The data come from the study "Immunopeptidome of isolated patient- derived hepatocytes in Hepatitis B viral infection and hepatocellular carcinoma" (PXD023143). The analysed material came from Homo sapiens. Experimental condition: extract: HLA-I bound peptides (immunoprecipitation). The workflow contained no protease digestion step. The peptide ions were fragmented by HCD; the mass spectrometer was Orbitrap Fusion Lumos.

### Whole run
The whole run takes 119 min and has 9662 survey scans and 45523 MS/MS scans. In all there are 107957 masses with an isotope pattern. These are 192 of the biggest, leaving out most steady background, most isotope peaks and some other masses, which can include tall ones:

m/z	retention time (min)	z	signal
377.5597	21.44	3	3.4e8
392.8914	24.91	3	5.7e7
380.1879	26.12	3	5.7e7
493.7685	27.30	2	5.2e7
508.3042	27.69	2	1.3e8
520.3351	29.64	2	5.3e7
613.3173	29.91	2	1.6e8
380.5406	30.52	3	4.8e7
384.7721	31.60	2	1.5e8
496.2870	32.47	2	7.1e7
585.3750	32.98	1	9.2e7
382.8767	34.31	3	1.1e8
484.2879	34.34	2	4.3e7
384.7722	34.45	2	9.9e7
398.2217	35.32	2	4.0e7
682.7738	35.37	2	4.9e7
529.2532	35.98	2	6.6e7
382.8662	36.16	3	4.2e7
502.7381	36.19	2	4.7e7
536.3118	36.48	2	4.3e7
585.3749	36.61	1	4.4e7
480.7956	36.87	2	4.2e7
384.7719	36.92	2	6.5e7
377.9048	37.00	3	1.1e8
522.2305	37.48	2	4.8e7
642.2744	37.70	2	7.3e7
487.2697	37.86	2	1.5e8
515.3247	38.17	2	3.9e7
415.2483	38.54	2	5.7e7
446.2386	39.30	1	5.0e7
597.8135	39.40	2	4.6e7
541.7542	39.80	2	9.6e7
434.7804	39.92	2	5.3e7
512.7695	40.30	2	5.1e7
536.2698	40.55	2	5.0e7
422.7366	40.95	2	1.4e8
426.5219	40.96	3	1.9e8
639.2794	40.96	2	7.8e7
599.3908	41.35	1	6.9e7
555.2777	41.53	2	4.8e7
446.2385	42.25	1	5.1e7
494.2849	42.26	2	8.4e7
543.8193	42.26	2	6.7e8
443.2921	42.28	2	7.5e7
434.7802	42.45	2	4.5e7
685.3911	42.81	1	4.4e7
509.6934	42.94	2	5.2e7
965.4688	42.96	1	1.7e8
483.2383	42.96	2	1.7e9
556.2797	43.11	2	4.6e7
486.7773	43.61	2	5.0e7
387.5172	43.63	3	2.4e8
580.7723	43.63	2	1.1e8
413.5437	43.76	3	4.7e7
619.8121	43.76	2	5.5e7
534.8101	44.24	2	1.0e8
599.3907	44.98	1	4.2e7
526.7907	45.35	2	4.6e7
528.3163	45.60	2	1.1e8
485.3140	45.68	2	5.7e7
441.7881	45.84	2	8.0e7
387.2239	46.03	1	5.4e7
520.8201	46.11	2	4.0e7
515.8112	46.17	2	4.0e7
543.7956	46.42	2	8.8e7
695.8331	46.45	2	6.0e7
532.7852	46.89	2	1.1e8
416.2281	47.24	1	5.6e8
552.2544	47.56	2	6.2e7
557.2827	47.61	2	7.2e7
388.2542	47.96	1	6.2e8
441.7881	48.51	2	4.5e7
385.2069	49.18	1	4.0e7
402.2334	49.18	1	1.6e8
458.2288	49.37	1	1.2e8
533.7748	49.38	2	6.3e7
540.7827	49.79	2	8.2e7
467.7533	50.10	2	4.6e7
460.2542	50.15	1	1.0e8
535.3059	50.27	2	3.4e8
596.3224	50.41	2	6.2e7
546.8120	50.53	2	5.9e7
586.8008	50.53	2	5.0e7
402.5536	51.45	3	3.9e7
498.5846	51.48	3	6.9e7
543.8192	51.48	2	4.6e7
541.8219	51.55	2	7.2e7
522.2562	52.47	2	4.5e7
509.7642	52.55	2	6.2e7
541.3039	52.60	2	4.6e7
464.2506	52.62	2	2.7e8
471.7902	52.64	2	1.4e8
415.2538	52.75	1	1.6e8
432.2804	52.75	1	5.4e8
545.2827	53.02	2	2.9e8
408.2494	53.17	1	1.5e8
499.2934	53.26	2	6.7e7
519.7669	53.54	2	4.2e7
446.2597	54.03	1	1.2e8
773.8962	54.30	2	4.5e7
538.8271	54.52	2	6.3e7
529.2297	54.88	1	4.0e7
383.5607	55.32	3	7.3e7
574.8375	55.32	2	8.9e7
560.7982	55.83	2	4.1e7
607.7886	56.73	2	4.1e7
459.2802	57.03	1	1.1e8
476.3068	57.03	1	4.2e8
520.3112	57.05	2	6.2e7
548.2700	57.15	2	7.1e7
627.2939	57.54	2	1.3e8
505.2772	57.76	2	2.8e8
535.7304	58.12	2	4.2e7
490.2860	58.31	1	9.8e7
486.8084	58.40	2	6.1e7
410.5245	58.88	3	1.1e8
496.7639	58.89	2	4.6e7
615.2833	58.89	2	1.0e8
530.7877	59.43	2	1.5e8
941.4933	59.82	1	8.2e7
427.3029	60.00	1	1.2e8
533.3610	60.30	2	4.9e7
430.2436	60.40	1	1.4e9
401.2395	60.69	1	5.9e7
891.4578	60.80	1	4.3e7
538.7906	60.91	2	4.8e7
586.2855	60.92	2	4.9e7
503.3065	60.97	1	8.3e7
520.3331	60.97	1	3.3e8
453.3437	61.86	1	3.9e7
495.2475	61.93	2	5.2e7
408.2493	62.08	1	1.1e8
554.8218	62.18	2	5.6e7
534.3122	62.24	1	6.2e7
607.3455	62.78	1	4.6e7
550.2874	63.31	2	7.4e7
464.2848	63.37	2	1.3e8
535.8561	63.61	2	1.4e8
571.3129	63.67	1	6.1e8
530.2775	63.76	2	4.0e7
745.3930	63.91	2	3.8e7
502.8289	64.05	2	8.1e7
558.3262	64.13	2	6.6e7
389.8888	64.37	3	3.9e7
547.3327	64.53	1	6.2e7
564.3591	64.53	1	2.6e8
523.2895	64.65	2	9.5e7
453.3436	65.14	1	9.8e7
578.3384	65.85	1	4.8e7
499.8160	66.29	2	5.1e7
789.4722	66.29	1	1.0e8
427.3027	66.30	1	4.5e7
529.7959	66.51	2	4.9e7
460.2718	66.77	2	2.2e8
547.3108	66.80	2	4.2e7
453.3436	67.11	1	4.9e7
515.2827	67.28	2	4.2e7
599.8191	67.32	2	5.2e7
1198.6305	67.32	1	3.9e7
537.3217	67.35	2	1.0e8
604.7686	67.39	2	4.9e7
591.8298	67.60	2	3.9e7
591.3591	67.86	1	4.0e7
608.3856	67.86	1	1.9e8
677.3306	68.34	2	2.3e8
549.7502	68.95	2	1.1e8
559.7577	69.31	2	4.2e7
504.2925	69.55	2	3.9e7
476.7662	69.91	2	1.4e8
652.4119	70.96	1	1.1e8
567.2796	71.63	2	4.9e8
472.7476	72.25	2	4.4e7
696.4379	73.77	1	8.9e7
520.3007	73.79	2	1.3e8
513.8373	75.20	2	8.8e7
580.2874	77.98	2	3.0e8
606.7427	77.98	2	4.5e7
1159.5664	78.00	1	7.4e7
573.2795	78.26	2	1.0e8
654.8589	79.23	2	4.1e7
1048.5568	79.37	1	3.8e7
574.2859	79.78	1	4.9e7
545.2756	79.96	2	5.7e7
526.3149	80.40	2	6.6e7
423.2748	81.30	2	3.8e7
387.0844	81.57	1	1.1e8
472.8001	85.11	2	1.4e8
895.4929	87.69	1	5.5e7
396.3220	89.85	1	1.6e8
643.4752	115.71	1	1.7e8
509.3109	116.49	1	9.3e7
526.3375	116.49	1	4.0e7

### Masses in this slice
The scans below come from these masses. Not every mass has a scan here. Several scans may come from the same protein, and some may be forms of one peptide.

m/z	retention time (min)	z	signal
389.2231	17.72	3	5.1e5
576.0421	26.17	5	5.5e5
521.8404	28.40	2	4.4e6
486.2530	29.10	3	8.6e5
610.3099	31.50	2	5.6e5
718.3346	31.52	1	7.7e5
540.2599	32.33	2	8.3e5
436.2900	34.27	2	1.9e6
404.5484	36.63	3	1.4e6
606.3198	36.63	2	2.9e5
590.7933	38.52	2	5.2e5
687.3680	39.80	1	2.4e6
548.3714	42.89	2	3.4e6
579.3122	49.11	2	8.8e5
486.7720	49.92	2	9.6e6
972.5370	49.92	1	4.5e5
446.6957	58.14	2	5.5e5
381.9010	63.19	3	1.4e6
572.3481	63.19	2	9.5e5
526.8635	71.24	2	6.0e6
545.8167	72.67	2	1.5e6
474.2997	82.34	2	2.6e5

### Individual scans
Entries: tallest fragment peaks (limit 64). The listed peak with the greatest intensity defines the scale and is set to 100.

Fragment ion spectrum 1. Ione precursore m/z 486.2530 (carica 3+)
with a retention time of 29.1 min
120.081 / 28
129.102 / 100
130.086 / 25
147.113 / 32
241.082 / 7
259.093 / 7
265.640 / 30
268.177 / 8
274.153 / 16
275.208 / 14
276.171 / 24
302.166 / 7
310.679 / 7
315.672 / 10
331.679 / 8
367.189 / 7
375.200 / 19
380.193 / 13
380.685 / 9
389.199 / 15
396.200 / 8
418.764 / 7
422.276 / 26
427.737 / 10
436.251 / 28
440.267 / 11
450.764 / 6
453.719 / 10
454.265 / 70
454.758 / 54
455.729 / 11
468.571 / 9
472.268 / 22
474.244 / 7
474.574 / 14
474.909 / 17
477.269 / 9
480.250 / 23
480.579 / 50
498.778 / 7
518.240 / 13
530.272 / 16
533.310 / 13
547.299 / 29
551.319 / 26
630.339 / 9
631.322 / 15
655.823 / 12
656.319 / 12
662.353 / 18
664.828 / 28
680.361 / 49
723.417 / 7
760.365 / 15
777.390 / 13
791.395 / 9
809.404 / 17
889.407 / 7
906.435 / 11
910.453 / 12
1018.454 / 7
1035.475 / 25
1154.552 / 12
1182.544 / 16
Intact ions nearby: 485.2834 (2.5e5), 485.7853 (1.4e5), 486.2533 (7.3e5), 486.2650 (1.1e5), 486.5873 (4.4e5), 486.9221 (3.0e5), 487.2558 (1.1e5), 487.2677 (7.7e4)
Matched peaks:
y1 147.11
y2 275.21
y3 422.28
y4 551.32
y5 680.36
y6 809.40
y7 910.45
y7 2+ 455.73
y10 2+ 664.83
b4 547.30
b4 2+ 274.15
b6 777.39
b6 2+ 389.20
b7 906.44
b7 2+ 453.72
b8 1035.48
b8 2+ 518.24
b9 1182.54
b10 2+ 655.82
y1-H2O 129.10
y1-NH3 130.09
y4-H2O 533.31
y5-H2O 662.35
y5-H2O 2+ 331.68
y6-H2O 791.40
y6-H2O 2+ 396.20
y10-NH3 2+ 656.32
b2-NH3 268.18
b4-NH3 530.27
b4-NH3 2+ 265.64
b5-H2O 630.34
b5-NH3 631.32
b5-H2O 2+ 315.67
b6-NH3 760.37
b6-H2O 2+ 380.19
b6-NH3 2+ 380.69
b7-NH3 889.41
b8-NH3 1018.45
a9 1154.55
precursor-H2O 3+ 480.25
precursor-NH3 3+ 480.58
int. EE-H2O 241.08
int. EE 259.09
int. FK 276.17
imm F 120.08
Best hit: KRFDTEEEFKK
Confidence: almost certain, 99%

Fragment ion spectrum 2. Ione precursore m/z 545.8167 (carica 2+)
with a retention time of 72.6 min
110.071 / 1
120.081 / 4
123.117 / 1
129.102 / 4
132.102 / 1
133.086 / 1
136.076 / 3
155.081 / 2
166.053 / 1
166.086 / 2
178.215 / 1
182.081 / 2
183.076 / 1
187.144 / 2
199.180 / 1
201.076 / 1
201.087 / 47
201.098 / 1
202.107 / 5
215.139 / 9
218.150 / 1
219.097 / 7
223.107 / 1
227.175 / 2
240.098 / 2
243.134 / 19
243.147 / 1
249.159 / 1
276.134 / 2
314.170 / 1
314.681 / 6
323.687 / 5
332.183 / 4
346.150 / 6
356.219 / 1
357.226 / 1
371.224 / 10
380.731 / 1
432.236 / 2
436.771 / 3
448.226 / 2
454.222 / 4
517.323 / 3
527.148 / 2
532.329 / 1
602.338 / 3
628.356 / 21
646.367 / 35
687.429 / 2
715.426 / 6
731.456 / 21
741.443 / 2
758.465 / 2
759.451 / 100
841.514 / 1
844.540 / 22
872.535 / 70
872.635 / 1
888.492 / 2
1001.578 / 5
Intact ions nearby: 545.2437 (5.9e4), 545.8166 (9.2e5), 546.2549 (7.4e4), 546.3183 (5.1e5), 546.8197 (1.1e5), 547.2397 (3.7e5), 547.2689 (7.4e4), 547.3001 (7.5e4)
Matched peaks:
y2 219.10
y3 332.18
b3 432.24
b5 646.37
b5 2+ 323.69
b6 759.45
b7 872.54
b7 2+ 436.77
b8 1001.58
y2-H2O 201.09
y3-H2O 314.17
b5-H2O 628.36
b5-H2O 2+ 314.68
b6-H2O 741.44
b6-H2O 2+ 371.22
a6 731.46
a7 844.54
int. IT-CO 187.14
int. IL-CO 199.18
int. IT 215.14
int. IL 227.18
int. LE 243.13
int. QF 276.13
int. ILE 356.22
imm F 120.08
Best hit: RQFITILEA
Confidence: almost certain, 99%

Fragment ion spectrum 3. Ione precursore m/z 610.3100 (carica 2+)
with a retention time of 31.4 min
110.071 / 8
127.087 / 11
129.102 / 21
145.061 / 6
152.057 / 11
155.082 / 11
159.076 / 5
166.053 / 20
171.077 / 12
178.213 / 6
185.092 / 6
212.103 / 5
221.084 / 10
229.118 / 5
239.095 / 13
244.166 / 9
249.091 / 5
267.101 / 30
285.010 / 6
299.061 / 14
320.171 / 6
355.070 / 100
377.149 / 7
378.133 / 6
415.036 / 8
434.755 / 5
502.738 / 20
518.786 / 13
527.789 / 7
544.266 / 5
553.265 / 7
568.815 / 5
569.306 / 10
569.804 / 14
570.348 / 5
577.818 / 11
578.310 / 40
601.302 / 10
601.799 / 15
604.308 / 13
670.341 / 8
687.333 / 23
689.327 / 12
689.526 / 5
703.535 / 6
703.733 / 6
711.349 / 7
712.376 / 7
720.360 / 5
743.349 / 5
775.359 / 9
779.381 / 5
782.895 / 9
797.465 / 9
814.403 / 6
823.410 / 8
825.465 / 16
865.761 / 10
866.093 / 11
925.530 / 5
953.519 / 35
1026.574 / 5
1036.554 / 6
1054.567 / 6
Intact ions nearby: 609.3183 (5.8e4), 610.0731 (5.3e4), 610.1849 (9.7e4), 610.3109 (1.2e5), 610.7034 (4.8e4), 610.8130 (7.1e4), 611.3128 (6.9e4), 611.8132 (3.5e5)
Matched peaks:
y1 166.05
y2 267.10
b2 320.17
b5 712.38
b6 825.47
b7 953.52
b8 1054.57
b8 2+ 527.79
y2-H2O 249.09
y3-H2O 377.15
y3-NH3 378.13
y6-NH3 720.36
b8-H2O 1036.55
b8-H2O 2+ 518.79
a6 797.47
a7 925.53
a8 1026.57
precursor-CH4SO 2+ 578.31
precursor-H2O 2+ 601.30
precursor-NH3 2+ 601.80
Best hit: YRYKTIQTM[+15.9949]
Confidence: almost certain, 99%

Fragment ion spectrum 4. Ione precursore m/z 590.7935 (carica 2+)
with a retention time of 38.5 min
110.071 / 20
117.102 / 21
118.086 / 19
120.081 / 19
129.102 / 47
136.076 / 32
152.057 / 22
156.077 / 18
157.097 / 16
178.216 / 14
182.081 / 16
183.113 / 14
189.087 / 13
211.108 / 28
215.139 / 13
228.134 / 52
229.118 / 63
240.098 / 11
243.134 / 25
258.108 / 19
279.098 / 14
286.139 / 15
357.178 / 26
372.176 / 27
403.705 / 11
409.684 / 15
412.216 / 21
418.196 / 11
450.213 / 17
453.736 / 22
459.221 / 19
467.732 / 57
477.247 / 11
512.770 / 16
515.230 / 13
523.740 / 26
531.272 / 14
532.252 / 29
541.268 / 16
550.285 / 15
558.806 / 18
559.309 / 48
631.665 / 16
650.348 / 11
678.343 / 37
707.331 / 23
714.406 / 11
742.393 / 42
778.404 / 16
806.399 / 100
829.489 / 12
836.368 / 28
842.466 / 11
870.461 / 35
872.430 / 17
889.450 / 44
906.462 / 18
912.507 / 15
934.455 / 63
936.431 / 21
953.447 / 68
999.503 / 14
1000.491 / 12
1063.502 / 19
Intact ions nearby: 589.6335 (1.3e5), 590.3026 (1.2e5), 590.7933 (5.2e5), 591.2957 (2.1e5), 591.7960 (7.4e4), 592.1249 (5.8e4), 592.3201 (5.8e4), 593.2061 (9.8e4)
Matched peaks:
y1 118.09
y7 953.45
y8 2+ 541.27
b2 228.13
b4 531.27
b5 678.34
b6 806.40
b6 2+ 403.71
b7 934.46
b7 2+ 467.73
b8 1063.50
b8 2+ 532.25
y2-H2O 229.12
y3-H2O 357.18
y7-CH4SO 889.45
y7-NH3 936.43
b2-NH3 211.11
b7-CH4SO 870.46
b7-NH3 2+ 459.22
b8-CH4SO 999.50
b8-NH3 2+ 523.74
a5 650.35
a6 778.40
a7 906.46
int. QE-H2O 240.10
int. QE 258.11
imm F 120.08
Best hit: VQM[+15.9949]RFQQEV
Confidence: almost certain, 99%

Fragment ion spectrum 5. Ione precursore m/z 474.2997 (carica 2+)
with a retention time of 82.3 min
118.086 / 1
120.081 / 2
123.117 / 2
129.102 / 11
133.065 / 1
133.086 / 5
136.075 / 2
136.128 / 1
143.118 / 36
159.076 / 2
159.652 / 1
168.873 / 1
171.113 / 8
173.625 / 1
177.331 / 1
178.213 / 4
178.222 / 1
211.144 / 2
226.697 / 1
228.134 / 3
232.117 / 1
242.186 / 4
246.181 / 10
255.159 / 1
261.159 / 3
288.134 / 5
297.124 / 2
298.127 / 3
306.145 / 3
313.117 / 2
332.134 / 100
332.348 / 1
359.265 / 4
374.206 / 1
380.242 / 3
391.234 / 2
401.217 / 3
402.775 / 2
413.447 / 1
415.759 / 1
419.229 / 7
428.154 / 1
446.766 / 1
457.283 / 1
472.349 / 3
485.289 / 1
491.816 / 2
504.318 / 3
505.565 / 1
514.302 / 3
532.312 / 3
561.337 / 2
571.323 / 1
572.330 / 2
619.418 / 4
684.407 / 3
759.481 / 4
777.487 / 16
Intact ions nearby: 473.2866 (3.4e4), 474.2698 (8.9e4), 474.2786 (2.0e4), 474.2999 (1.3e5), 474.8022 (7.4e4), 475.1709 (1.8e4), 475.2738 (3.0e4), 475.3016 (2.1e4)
Matched peaks:
y1 118.09
y2 246.18
y3 359.27
y4 472.35
y5 619.42
y7 777.49
b2 171.11
b3 228.13
b8 2+ 415.76
y7-H2O 759.48
y7-H2O 2+ 380.24
b6-H2O 571.32
b7-H2O 684.41
a2 143.12
int. GTF-H2O 288.13
int. GTF 306.15
int. LGTF 419.23
imm F 120.08
Best hit: GLGTFLLKV
Confidence: almost certain, 99%

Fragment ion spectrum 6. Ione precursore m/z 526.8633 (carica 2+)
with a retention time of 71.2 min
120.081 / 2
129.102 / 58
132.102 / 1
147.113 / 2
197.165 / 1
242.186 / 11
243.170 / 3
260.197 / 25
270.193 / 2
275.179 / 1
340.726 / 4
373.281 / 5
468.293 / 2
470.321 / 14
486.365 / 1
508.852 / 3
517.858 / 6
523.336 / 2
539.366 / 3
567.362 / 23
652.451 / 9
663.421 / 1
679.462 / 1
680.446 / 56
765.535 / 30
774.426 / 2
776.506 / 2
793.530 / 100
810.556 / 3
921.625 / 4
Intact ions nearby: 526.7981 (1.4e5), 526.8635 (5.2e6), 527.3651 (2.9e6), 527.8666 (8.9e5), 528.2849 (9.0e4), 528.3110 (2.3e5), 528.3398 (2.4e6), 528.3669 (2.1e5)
Matched peaks:
y1 132.10
y2 260.20
y3 373.28
y4 486.37
b2 270.19
b4 468.29
b5 567.36
b6 680.45
b6 2+ 340.73
b7 793.53
b8 921.63
y2-H2O 242.19
y2-NH3 243.17
b5-H2O 2+ 275.18
b6-NH3 663.42
b7-NH3 776.51
a5 539.37
a6 652.45
a7 765.54
precursor-H2O 2+ 517.86
Best hit: RLPTVLLKL
Confidence: almost certain, 99%

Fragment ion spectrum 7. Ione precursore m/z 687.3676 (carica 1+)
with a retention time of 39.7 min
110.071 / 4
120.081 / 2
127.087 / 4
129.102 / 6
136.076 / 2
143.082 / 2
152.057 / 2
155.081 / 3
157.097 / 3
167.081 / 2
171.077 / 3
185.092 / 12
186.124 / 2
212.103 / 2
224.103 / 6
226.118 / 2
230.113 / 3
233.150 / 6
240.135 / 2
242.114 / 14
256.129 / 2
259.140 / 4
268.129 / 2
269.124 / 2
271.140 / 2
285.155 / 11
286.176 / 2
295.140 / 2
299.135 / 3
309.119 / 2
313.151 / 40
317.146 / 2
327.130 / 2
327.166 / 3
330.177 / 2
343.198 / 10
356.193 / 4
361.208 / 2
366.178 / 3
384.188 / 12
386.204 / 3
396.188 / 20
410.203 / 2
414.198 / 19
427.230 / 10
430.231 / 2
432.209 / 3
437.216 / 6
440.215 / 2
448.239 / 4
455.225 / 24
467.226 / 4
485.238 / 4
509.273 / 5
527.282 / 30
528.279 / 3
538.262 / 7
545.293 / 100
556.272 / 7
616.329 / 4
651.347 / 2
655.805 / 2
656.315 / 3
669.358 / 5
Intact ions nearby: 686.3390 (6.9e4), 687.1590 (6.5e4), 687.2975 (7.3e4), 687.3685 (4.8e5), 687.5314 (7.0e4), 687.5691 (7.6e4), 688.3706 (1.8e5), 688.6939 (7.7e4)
Matched peaks:
y2 233.15
y4 361.21
y5 448.24
y6 545.29
y7 616.33
b2 143.08
b3 240.14
b4 327.17
b5 384.19
b6 455.23
b7 556.27
y3-H2O 286.18
y4-H2O 343.20
y5-H2O 430.23
y6-H2O 527.28
b5-H2O 366.18
b6-H2O 437.22
b7-H2O 538.26
a5 356.19
a6 427.23
a7 528.28
precursor-H2O 669.36
int. PS-CO 157.10
int. PS-H2O 167.08
int. PS 185.09
int. GAT-H2O 212.10
int. PSG-H2O 224.10
int. GAT 230.11
int. PSG 242.11
int. APS 256.13
int. APSG 313.15
int. SGAT 317.15
int. PSGAT 414.20
Best hit: AAPSGATL
Confidence: almost certain, 99%

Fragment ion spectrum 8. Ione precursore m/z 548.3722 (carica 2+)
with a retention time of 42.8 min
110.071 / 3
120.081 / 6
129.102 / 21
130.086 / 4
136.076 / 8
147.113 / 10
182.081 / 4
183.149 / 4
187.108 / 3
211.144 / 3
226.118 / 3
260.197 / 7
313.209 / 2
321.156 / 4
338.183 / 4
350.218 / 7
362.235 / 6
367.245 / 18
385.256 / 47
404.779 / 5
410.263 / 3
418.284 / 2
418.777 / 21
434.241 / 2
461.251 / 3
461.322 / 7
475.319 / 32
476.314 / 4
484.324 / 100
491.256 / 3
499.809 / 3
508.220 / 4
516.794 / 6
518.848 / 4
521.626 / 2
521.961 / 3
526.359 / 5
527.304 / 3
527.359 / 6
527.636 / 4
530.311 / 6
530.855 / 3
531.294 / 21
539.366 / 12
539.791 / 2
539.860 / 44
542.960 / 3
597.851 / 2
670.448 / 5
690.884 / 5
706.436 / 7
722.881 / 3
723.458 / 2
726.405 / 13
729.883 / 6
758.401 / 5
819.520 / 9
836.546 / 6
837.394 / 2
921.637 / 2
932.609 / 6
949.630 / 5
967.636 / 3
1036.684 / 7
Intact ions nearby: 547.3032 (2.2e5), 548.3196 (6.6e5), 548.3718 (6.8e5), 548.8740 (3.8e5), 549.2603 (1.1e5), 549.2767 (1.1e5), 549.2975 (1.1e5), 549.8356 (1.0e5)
Matched peaks:
y1 147.11
y2 260.20
y6 670.45
b2 313.21
b6 723.46
b6 2+ 362.24
b7 836.55
b7 2+ 418.78
b8 949.63
b8 2+ 475.32
y1-H2O 129.10
y1-NH3 130.09
b6-NH3 706.44
b7-NH3 819.52
b7-NH3 2+ 410.26
b8-NH3 932.61
a8 921.64
precursor-H2O 2+ 539.37
precursor-NH3 2+ 539.86
int. RLP 367.25
Best hit: RRLPTVLLK
Confidence: almost certain, 99%

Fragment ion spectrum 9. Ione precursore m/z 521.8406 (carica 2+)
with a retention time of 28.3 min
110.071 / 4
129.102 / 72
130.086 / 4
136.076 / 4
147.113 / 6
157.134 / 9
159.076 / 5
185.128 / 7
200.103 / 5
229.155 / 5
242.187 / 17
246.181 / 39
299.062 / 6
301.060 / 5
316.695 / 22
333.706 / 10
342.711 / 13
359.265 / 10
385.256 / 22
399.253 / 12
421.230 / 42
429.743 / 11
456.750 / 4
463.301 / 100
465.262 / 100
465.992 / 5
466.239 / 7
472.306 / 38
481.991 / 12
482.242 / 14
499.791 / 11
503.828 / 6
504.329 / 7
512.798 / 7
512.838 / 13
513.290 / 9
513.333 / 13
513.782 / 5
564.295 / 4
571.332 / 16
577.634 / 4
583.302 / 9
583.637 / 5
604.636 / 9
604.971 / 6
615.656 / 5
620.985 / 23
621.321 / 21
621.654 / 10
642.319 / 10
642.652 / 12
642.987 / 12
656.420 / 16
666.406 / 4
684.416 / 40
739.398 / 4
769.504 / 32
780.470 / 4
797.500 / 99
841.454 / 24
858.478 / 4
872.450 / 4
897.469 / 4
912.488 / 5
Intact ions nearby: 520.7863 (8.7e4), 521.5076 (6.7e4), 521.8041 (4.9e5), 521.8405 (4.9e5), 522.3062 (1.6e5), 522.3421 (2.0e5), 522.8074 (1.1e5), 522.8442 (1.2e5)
Matched peaks:
y2 246.18
y3 359.27
b5 571.33
b6 684.42
b6 2+ 342.71
b7 797.50
b7 2+ 399.25
b8 2+ 463.30
y2-NH3 229.16
b6-H2O 666.41
b6-H2O 2+ 333.71
b7-NH3 780.47
a6 656.42
a7 769.50
precursor-H2O 2+ 512.84
Best hit: RQTGKILKV
Confidence: highly likely, 95%

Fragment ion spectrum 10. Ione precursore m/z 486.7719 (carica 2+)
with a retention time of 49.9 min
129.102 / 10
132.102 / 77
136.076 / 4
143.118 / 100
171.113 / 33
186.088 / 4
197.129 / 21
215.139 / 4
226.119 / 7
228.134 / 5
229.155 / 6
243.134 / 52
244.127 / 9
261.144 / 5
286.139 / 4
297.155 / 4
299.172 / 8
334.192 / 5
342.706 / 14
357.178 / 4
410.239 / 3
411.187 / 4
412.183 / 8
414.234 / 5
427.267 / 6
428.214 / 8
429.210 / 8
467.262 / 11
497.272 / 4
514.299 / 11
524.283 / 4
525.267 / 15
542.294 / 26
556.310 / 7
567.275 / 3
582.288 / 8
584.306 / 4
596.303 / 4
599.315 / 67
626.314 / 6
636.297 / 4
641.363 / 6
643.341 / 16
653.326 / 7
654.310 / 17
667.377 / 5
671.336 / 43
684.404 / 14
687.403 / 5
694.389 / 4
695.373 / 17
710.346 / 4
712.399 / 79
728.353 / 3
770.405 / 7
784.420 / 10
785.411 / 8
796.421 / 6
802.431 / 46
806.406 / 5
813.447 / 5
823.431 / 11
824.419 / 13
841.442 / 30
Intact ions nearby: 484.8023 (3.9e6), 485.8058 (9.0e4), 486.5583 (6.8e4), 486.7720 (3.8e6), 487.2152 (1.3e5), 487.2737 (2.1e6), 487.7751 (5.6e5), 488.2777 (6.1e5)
Matched peaks:
y1 132.10
y2 261.14
y6 687.40
y7 802.43
b2 171.11
b3 286.14
b4 414.23
b6 599.32
b7 712.40
b8 841.44
y2-H2O 243.13
y7-H2O 784.42
y7-NH3 785.41
b5-H2O 467.26
b6-NH3 582.29
b7-H2O 694.39
b7-NH3 695.37
b8-H2O 823.43
b8-NH3 824.42
a2 143.12
a7 684.40
a8 813.45
int. AN 186.09
int. NL 228.13
int. DK 244.13
int. ANL 299.17
int. NLE 357.18
int. KANL 427.27
int. ANLE 428.21
int. DKAN 429.21
Best hit: AVDKANLEI
Confidence: almost certain, 99%

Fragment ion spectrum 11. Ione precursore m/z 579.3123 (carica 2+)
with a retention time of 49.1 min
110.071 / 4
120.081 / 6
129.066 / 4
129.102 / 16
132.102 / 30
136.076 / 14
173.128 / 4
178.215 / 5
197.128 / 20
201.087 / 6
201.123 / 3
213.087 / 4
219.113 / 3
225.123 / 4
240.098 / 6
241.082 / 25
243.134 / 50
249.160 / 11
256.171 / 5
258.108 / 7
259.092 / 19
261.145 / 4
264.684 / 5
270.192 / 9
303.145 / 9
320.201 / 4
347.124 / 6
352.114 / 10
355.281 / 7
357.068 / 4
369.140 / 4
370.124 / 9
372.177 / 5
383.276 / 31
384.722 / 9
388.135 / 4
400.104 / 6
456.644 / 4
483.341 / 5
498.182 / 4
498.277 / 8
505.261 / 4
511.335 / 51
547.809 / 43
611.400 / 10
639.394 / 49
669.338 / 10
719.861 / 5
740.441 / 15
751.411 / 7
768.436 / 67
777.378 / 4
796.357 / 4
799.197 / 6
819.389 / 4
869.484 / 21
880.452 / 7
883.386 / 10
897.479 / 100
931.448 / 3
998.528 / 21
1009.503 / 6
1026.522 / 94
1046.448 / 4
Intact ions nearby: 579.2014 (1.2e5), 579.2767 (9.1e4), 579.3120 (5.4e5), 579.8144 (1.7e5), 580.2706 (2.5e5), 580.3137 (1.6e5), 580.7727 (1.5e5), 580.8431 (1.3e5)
Matched peaks:
y1 132.10
y2 261.15
b2 270.19
b3 383.28
b4 511.34
b4 2+ 256.17
b5 639.39
b5 2+ 320.20
b6 768.44
b6 2+ 384.72
b7 897.48
b8 1026.52
y2-H2O 243.13
y3-H2O 372.18
b6-NH3 751.41
b7-NH3 880.45
b8-NH3 1009.50
a3 355.28
a4 483.34
a5 611.40
a6 740.44
a7 869.48
a8 998.53
int. QE-H2O 240.10
int. EE-H2O 241.08
int. QE 258.11
int. EE 259.09
int. EEE-H2O 370.12
int. EEE 388.14
Best hit: RLLQQEEEI
Confidence: almost certain, 99%

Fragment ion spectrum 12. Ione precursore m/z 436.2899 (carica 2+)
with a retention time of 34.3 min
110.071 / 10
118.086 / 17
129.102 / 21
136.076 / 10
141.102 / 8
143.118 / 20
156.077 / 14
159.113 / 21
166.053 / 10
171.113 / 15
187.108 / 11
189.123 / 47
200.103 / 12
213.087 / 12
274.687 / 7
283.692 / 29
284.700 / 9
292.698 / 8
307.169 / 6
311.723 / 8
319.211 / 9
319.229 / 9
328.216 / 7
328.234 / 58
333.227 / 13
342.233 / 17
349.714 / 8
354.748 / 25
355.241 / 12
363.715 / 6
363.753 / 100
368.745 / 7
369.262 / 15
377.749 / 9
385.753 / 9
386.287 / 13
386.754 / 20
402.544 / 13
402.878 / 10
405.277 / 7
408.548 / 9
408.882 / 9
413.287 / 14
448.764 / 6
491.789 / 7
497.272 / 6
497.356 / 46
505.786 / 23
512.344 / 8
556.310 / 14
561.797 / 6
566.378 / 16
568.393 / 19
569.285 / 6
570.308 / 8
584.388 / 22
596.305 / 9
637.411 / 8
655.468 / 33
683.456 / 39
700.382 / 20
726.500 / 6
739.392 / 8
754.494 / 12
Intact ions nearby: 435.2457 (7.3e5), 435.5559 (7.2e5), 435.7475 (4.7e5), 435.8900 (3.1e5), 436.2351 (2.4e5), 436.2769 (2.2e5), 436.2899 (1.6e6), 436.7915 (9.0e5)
Matched peaks:
y1 118.09
y2 189.12
b3 369.26
b4 497.36
b5 584.39
b5 2+ 292.70
b6 683.46
b6 2+ 342.23
b7 754.49
b7 2+ 377.75
y2-H2O 171.11
b5-H2O 566.38
b5-H2O 2+ 283.69
b6-H2O 2+ 333.23
b7-H2O 2+ 368.75
a7 726.50
Best hit: RVLKSVAV
Confidence: highly likely, 85%
Alternative assignments: none of these - less likely, 15%

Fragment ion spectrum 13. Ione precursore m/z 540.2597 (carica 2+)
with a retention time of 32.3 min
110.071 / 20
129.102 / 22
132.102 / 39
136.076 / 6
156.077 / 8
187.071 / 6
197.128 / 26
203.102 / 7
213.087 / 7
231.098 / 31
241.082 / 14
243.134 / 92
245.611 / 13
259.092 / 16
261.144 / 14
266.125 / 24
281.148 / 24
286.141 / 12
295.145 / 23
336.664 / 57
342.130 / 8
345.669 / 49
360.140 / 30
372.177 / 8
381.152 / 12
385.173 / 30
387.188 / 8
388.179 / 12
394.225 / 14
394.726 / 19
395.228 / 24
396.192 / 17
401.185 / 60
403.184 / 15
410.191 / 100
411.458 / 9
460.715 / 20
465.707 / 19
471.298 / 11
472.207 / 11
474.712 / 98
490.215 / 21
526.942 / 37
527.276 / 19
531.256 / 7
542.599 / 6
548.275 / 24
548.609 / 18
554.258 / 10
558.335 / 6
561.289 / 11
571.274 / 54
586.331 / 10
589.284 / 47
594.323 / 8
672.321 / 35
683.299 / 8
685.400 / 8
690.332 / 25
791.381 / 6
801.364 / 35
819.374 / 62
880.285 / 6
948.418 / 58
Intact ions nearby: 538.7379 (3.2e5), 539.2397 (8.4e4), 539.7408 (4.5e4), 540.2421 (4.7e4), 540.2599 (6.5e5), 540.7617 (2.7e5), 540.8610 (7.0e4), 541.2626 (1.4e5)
Matched peaks:
y1 132.10
y2 261.14
b2 266.13
b3 403.18
b4 490.22
b4 2+ 245.61
b5 589.28
b5 2+ 295.15
b6 690.33
b6 2+ 345.67
b7 819.37
b7 2+ 410.19
b8 948.42
b8 2+ 474.71
y2-H2O 243.13
y3-H2O 372.18
b3-H2O 385.17
b4-H2O 472.21
b5-H2O 571.27
b5-H2O 2+ 286.14
b6-H2O 672.32
b6-H2O 2+ 336.66
b7-H2O 801.36
b7-H2O 2+ 401.19
b8-H2O 2+ 465.71
a5 561.29
a7 791.38
precursor-H2O 2+ 531.26
int. TE-CO 203.10
int. TE-H2O 213.09
int. TE 231.10
int. EE-H2O 241.08
int. EE 259.09
int. TEE-H2O 342.13
int. TEE 360.14
imm H 110.07
Best hit: HQHSVTEEI
Confidence: almost certain, 99%

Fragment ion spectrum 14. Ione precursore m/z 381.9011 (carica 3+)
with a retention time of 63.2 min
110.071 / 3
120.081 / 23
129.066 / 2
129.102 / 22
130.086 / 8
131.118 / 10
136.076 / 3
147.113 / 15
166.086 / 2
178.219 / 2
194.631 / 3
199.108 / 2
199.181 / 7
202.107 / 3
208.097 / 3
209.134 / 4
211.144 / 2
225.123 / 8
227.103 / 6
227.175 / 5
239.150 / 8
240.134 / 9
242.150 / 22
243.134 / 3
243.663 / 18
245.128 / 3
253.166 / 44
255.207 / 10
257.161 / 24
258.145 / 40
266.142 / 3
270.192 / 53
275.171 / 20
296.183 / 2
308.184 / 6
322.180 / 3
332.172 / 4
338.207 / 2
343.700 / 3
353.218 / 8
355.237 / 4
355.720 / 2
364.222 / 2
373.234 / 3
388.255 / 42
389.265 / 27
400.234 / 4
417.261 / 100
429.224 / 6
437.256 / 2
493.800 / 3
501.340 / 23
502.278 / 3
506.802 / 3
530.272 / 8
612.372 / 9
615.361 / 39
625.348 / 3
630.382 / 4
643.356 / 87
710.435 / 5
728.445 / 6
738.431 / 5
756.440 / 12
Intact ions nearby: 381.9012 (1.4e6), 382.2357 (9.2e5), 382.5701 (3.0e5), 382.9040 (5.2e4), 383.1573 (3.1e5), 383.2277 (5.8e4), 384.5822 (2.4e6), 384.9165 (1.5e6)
Matched peaks:
y1 147.11
y2 275.17
y3 388.26
y3 2+ 194.63
y4 501.34
y5 630.38
y6 2+ 364.22
b2 270.19
b3 417.26
b3 2+ 209.13
b5 643.36
b5 2+ 322.18
b6 756.44
y1-H2O 129.10
y1-NH3 130.09
y2-H2O 257.16
y2-NH3 258.15
y5-H2O 612.37
y8-H2O 2+ 506.80
b2-NH3 253.17
b3-NH3 400.23
b5-H2O 625.35
b6-H2O 738.43
a3 389.27
a5 615.36
a6 728.45
int. PE-CO 199.11
int. IL-CO 199.18
int. EI-H2O 225.12
int. PE 227.10
int. IL 227.18
int. LQ 242.15
int. EI 243.13
int. FP 245.13
int. ILQ 355.24
int. RFPE 530.27
imm F 120.08
Best hit: LRFPEILQK
Confidence: almost certain, 99%

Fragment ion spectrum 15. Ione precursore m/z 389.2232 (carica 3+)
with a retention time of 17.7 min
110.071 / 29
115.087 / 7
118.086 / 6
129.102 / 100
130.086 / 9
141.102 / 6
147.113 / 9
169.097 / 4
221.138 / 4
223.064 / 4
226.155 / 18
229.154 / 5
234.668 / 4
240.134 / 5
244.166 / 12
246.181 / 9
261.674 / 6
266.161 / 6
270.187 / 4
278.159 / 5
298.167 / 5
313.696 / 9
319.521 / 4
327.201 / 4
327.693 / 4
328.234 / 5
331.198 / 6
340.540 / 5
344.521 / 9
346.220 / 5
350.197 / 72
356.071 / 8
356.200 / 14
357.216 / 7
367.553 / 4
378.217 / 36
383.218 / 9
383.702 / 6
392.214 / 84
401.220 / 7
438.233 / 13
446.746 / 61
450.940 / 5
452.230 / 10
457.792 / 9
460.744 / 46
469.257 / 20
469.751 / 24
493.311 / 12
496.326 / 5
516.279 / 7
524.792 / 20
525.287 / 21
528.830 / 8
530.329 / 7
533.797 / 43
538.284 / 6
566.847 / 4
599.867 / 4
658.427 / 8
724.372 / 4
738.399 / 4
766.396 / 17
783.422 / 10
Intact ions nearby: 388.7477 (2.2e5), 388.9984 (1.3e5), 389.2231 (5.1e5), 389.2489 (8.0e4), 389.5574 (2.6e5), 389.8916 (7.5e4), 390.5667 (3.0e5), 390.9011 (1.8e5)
Matched peaks:
y1 118.09
y2 246.18
b3 2+ 221.14
b4 2+ 278.16
b5 2+ 327.69
b6 783.42
b6 2+ 392.21
b7 2+ 460.74
b8 2+ 524.79
y2-NH3 229.15
b4-NH3 538.28
b6-NH3 766.40
b6-NH3 2+ 383.70
b7-NH3 2+ 452.23
b8-NH3 2+ 516.28
precursor-H2O 3+ 383.22
imm H 110.07
Best hit: RQRNVEHKV
Confidence: almost certain, 99%

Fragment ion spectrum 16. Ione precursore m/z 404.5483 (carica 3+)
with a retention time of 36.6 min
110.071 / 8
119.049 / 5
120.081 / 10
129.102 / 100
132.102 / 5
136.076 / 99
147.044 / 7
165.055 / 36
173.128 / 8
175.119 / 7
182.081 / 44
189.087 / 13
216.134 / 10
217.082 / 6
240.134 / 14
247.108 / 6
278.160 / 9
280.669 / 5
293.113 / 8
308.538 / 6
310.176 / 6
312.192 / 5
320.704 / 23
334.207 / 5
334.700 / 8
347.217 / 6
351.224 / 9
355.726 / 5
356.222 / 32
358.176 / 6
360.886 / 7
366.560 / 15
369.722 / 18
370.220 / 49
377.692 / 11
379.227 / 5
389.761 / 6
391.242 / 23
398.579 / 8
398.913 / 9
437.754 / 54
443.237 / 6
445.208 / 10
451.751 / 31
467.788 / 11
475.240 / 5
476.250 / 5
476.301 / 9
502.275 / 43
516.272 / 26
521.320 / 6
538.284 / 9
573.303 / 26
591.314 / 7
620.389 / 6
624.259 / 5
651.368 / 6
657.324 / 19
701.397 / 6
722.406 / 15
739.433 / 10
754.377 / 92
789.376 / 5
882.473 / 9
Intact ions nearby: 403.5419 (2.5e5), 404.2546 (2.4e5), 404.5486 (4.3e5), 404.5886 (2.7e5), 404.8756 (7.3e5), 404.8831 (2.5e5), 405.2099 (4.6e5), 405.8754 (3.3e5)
Matched peaks:
y1 182.08
y2 310.18
y5 657.32
y6 754.38
y6 2+ 377.69
y7 882.47
b5 2+ 278.16
b5-NH3 538.28
a2 173.13
int. PPY 358.18
int. PPYS 445.21
int. PYSK 476.25
int. PPYSK 573.30
imm Y 136.08
Best hit: LSEKPPYSKY
Confidence: almost certain, 99%

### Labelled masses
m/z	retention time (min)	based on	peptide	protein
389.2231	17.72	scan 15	RQRNVEHKV	STAT4
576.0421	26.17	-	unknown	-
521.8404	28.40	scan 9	RQTGKILKV	RARS1
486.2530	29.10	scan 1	KRFDTEEEFKK	RARS1
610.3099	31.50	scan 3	YRYKTIQTM[+15.9949]	STAT4
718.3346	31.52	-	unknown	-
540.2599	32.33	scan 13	HQHSVTEEI	UBR2
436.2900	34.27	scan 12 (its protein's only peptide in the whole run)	RVLKSVAV	MTG1 (rests on one peptide)
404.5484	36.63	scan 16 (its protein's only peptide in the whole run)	LSEKPPYSKY	PHLDB2 (rests on one peptide)
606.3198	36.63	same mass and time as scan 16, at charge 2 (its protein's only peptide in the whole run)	LSEKPPYSKY	PHLDB2 (rests on one peptide)
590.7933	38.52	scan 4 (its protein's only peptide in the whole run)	VQM[+15.9949]RFQQEV	DENND2D (rests on one peptide)
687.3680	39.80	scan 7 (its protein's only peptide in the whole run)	AAPSGATL	MED25 (rests on one peptide)
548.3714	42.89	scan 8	RRLPTVLLK	IMP3
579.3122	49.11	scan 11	RLLQQEEEI	RARS1
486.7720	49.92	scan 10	AVDKANLEI	HLA-DRA
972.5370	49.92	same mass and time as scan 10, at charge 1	AVDKANLEI	HLA-DRA
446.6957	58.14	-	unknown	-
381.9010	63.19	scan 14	LRFPEILQK	RARS1
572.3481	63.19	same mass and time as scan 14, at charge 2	LRFPEILQK	RARS1
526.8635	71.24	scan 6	RLPTVLLKL	IMP3
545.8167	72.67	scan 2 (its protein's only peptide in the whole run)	RQFITILEA	ABHD16A (rests on one peptide)
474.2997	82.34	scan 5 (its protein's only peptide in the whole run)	GLGTFLLKV	TUBE1 (rests on one peptide)

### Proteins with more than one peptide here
- Scans 1, 9, 11 and 14: 4 peptides of Arginine--tRNA ligase, cytoplasmic (RARS1, P54136). These scans cover residues 11-19, 278-288, 579-587 and 622-630 of its 660 residues.
- Scans 3 and 15: 2 peptides of Signal transducer and activator of transcription 4 (STAT4, Q14765). These scans cover residues 139-147 and 173-181 of its 748 residues.
- Scans 6 and 8: 2 peptides of U3 small nucleolar ribonucleoprotein protein IMP3 (IMP3, Q9NV31). These scans cover residues 109-118 of its 184 residues.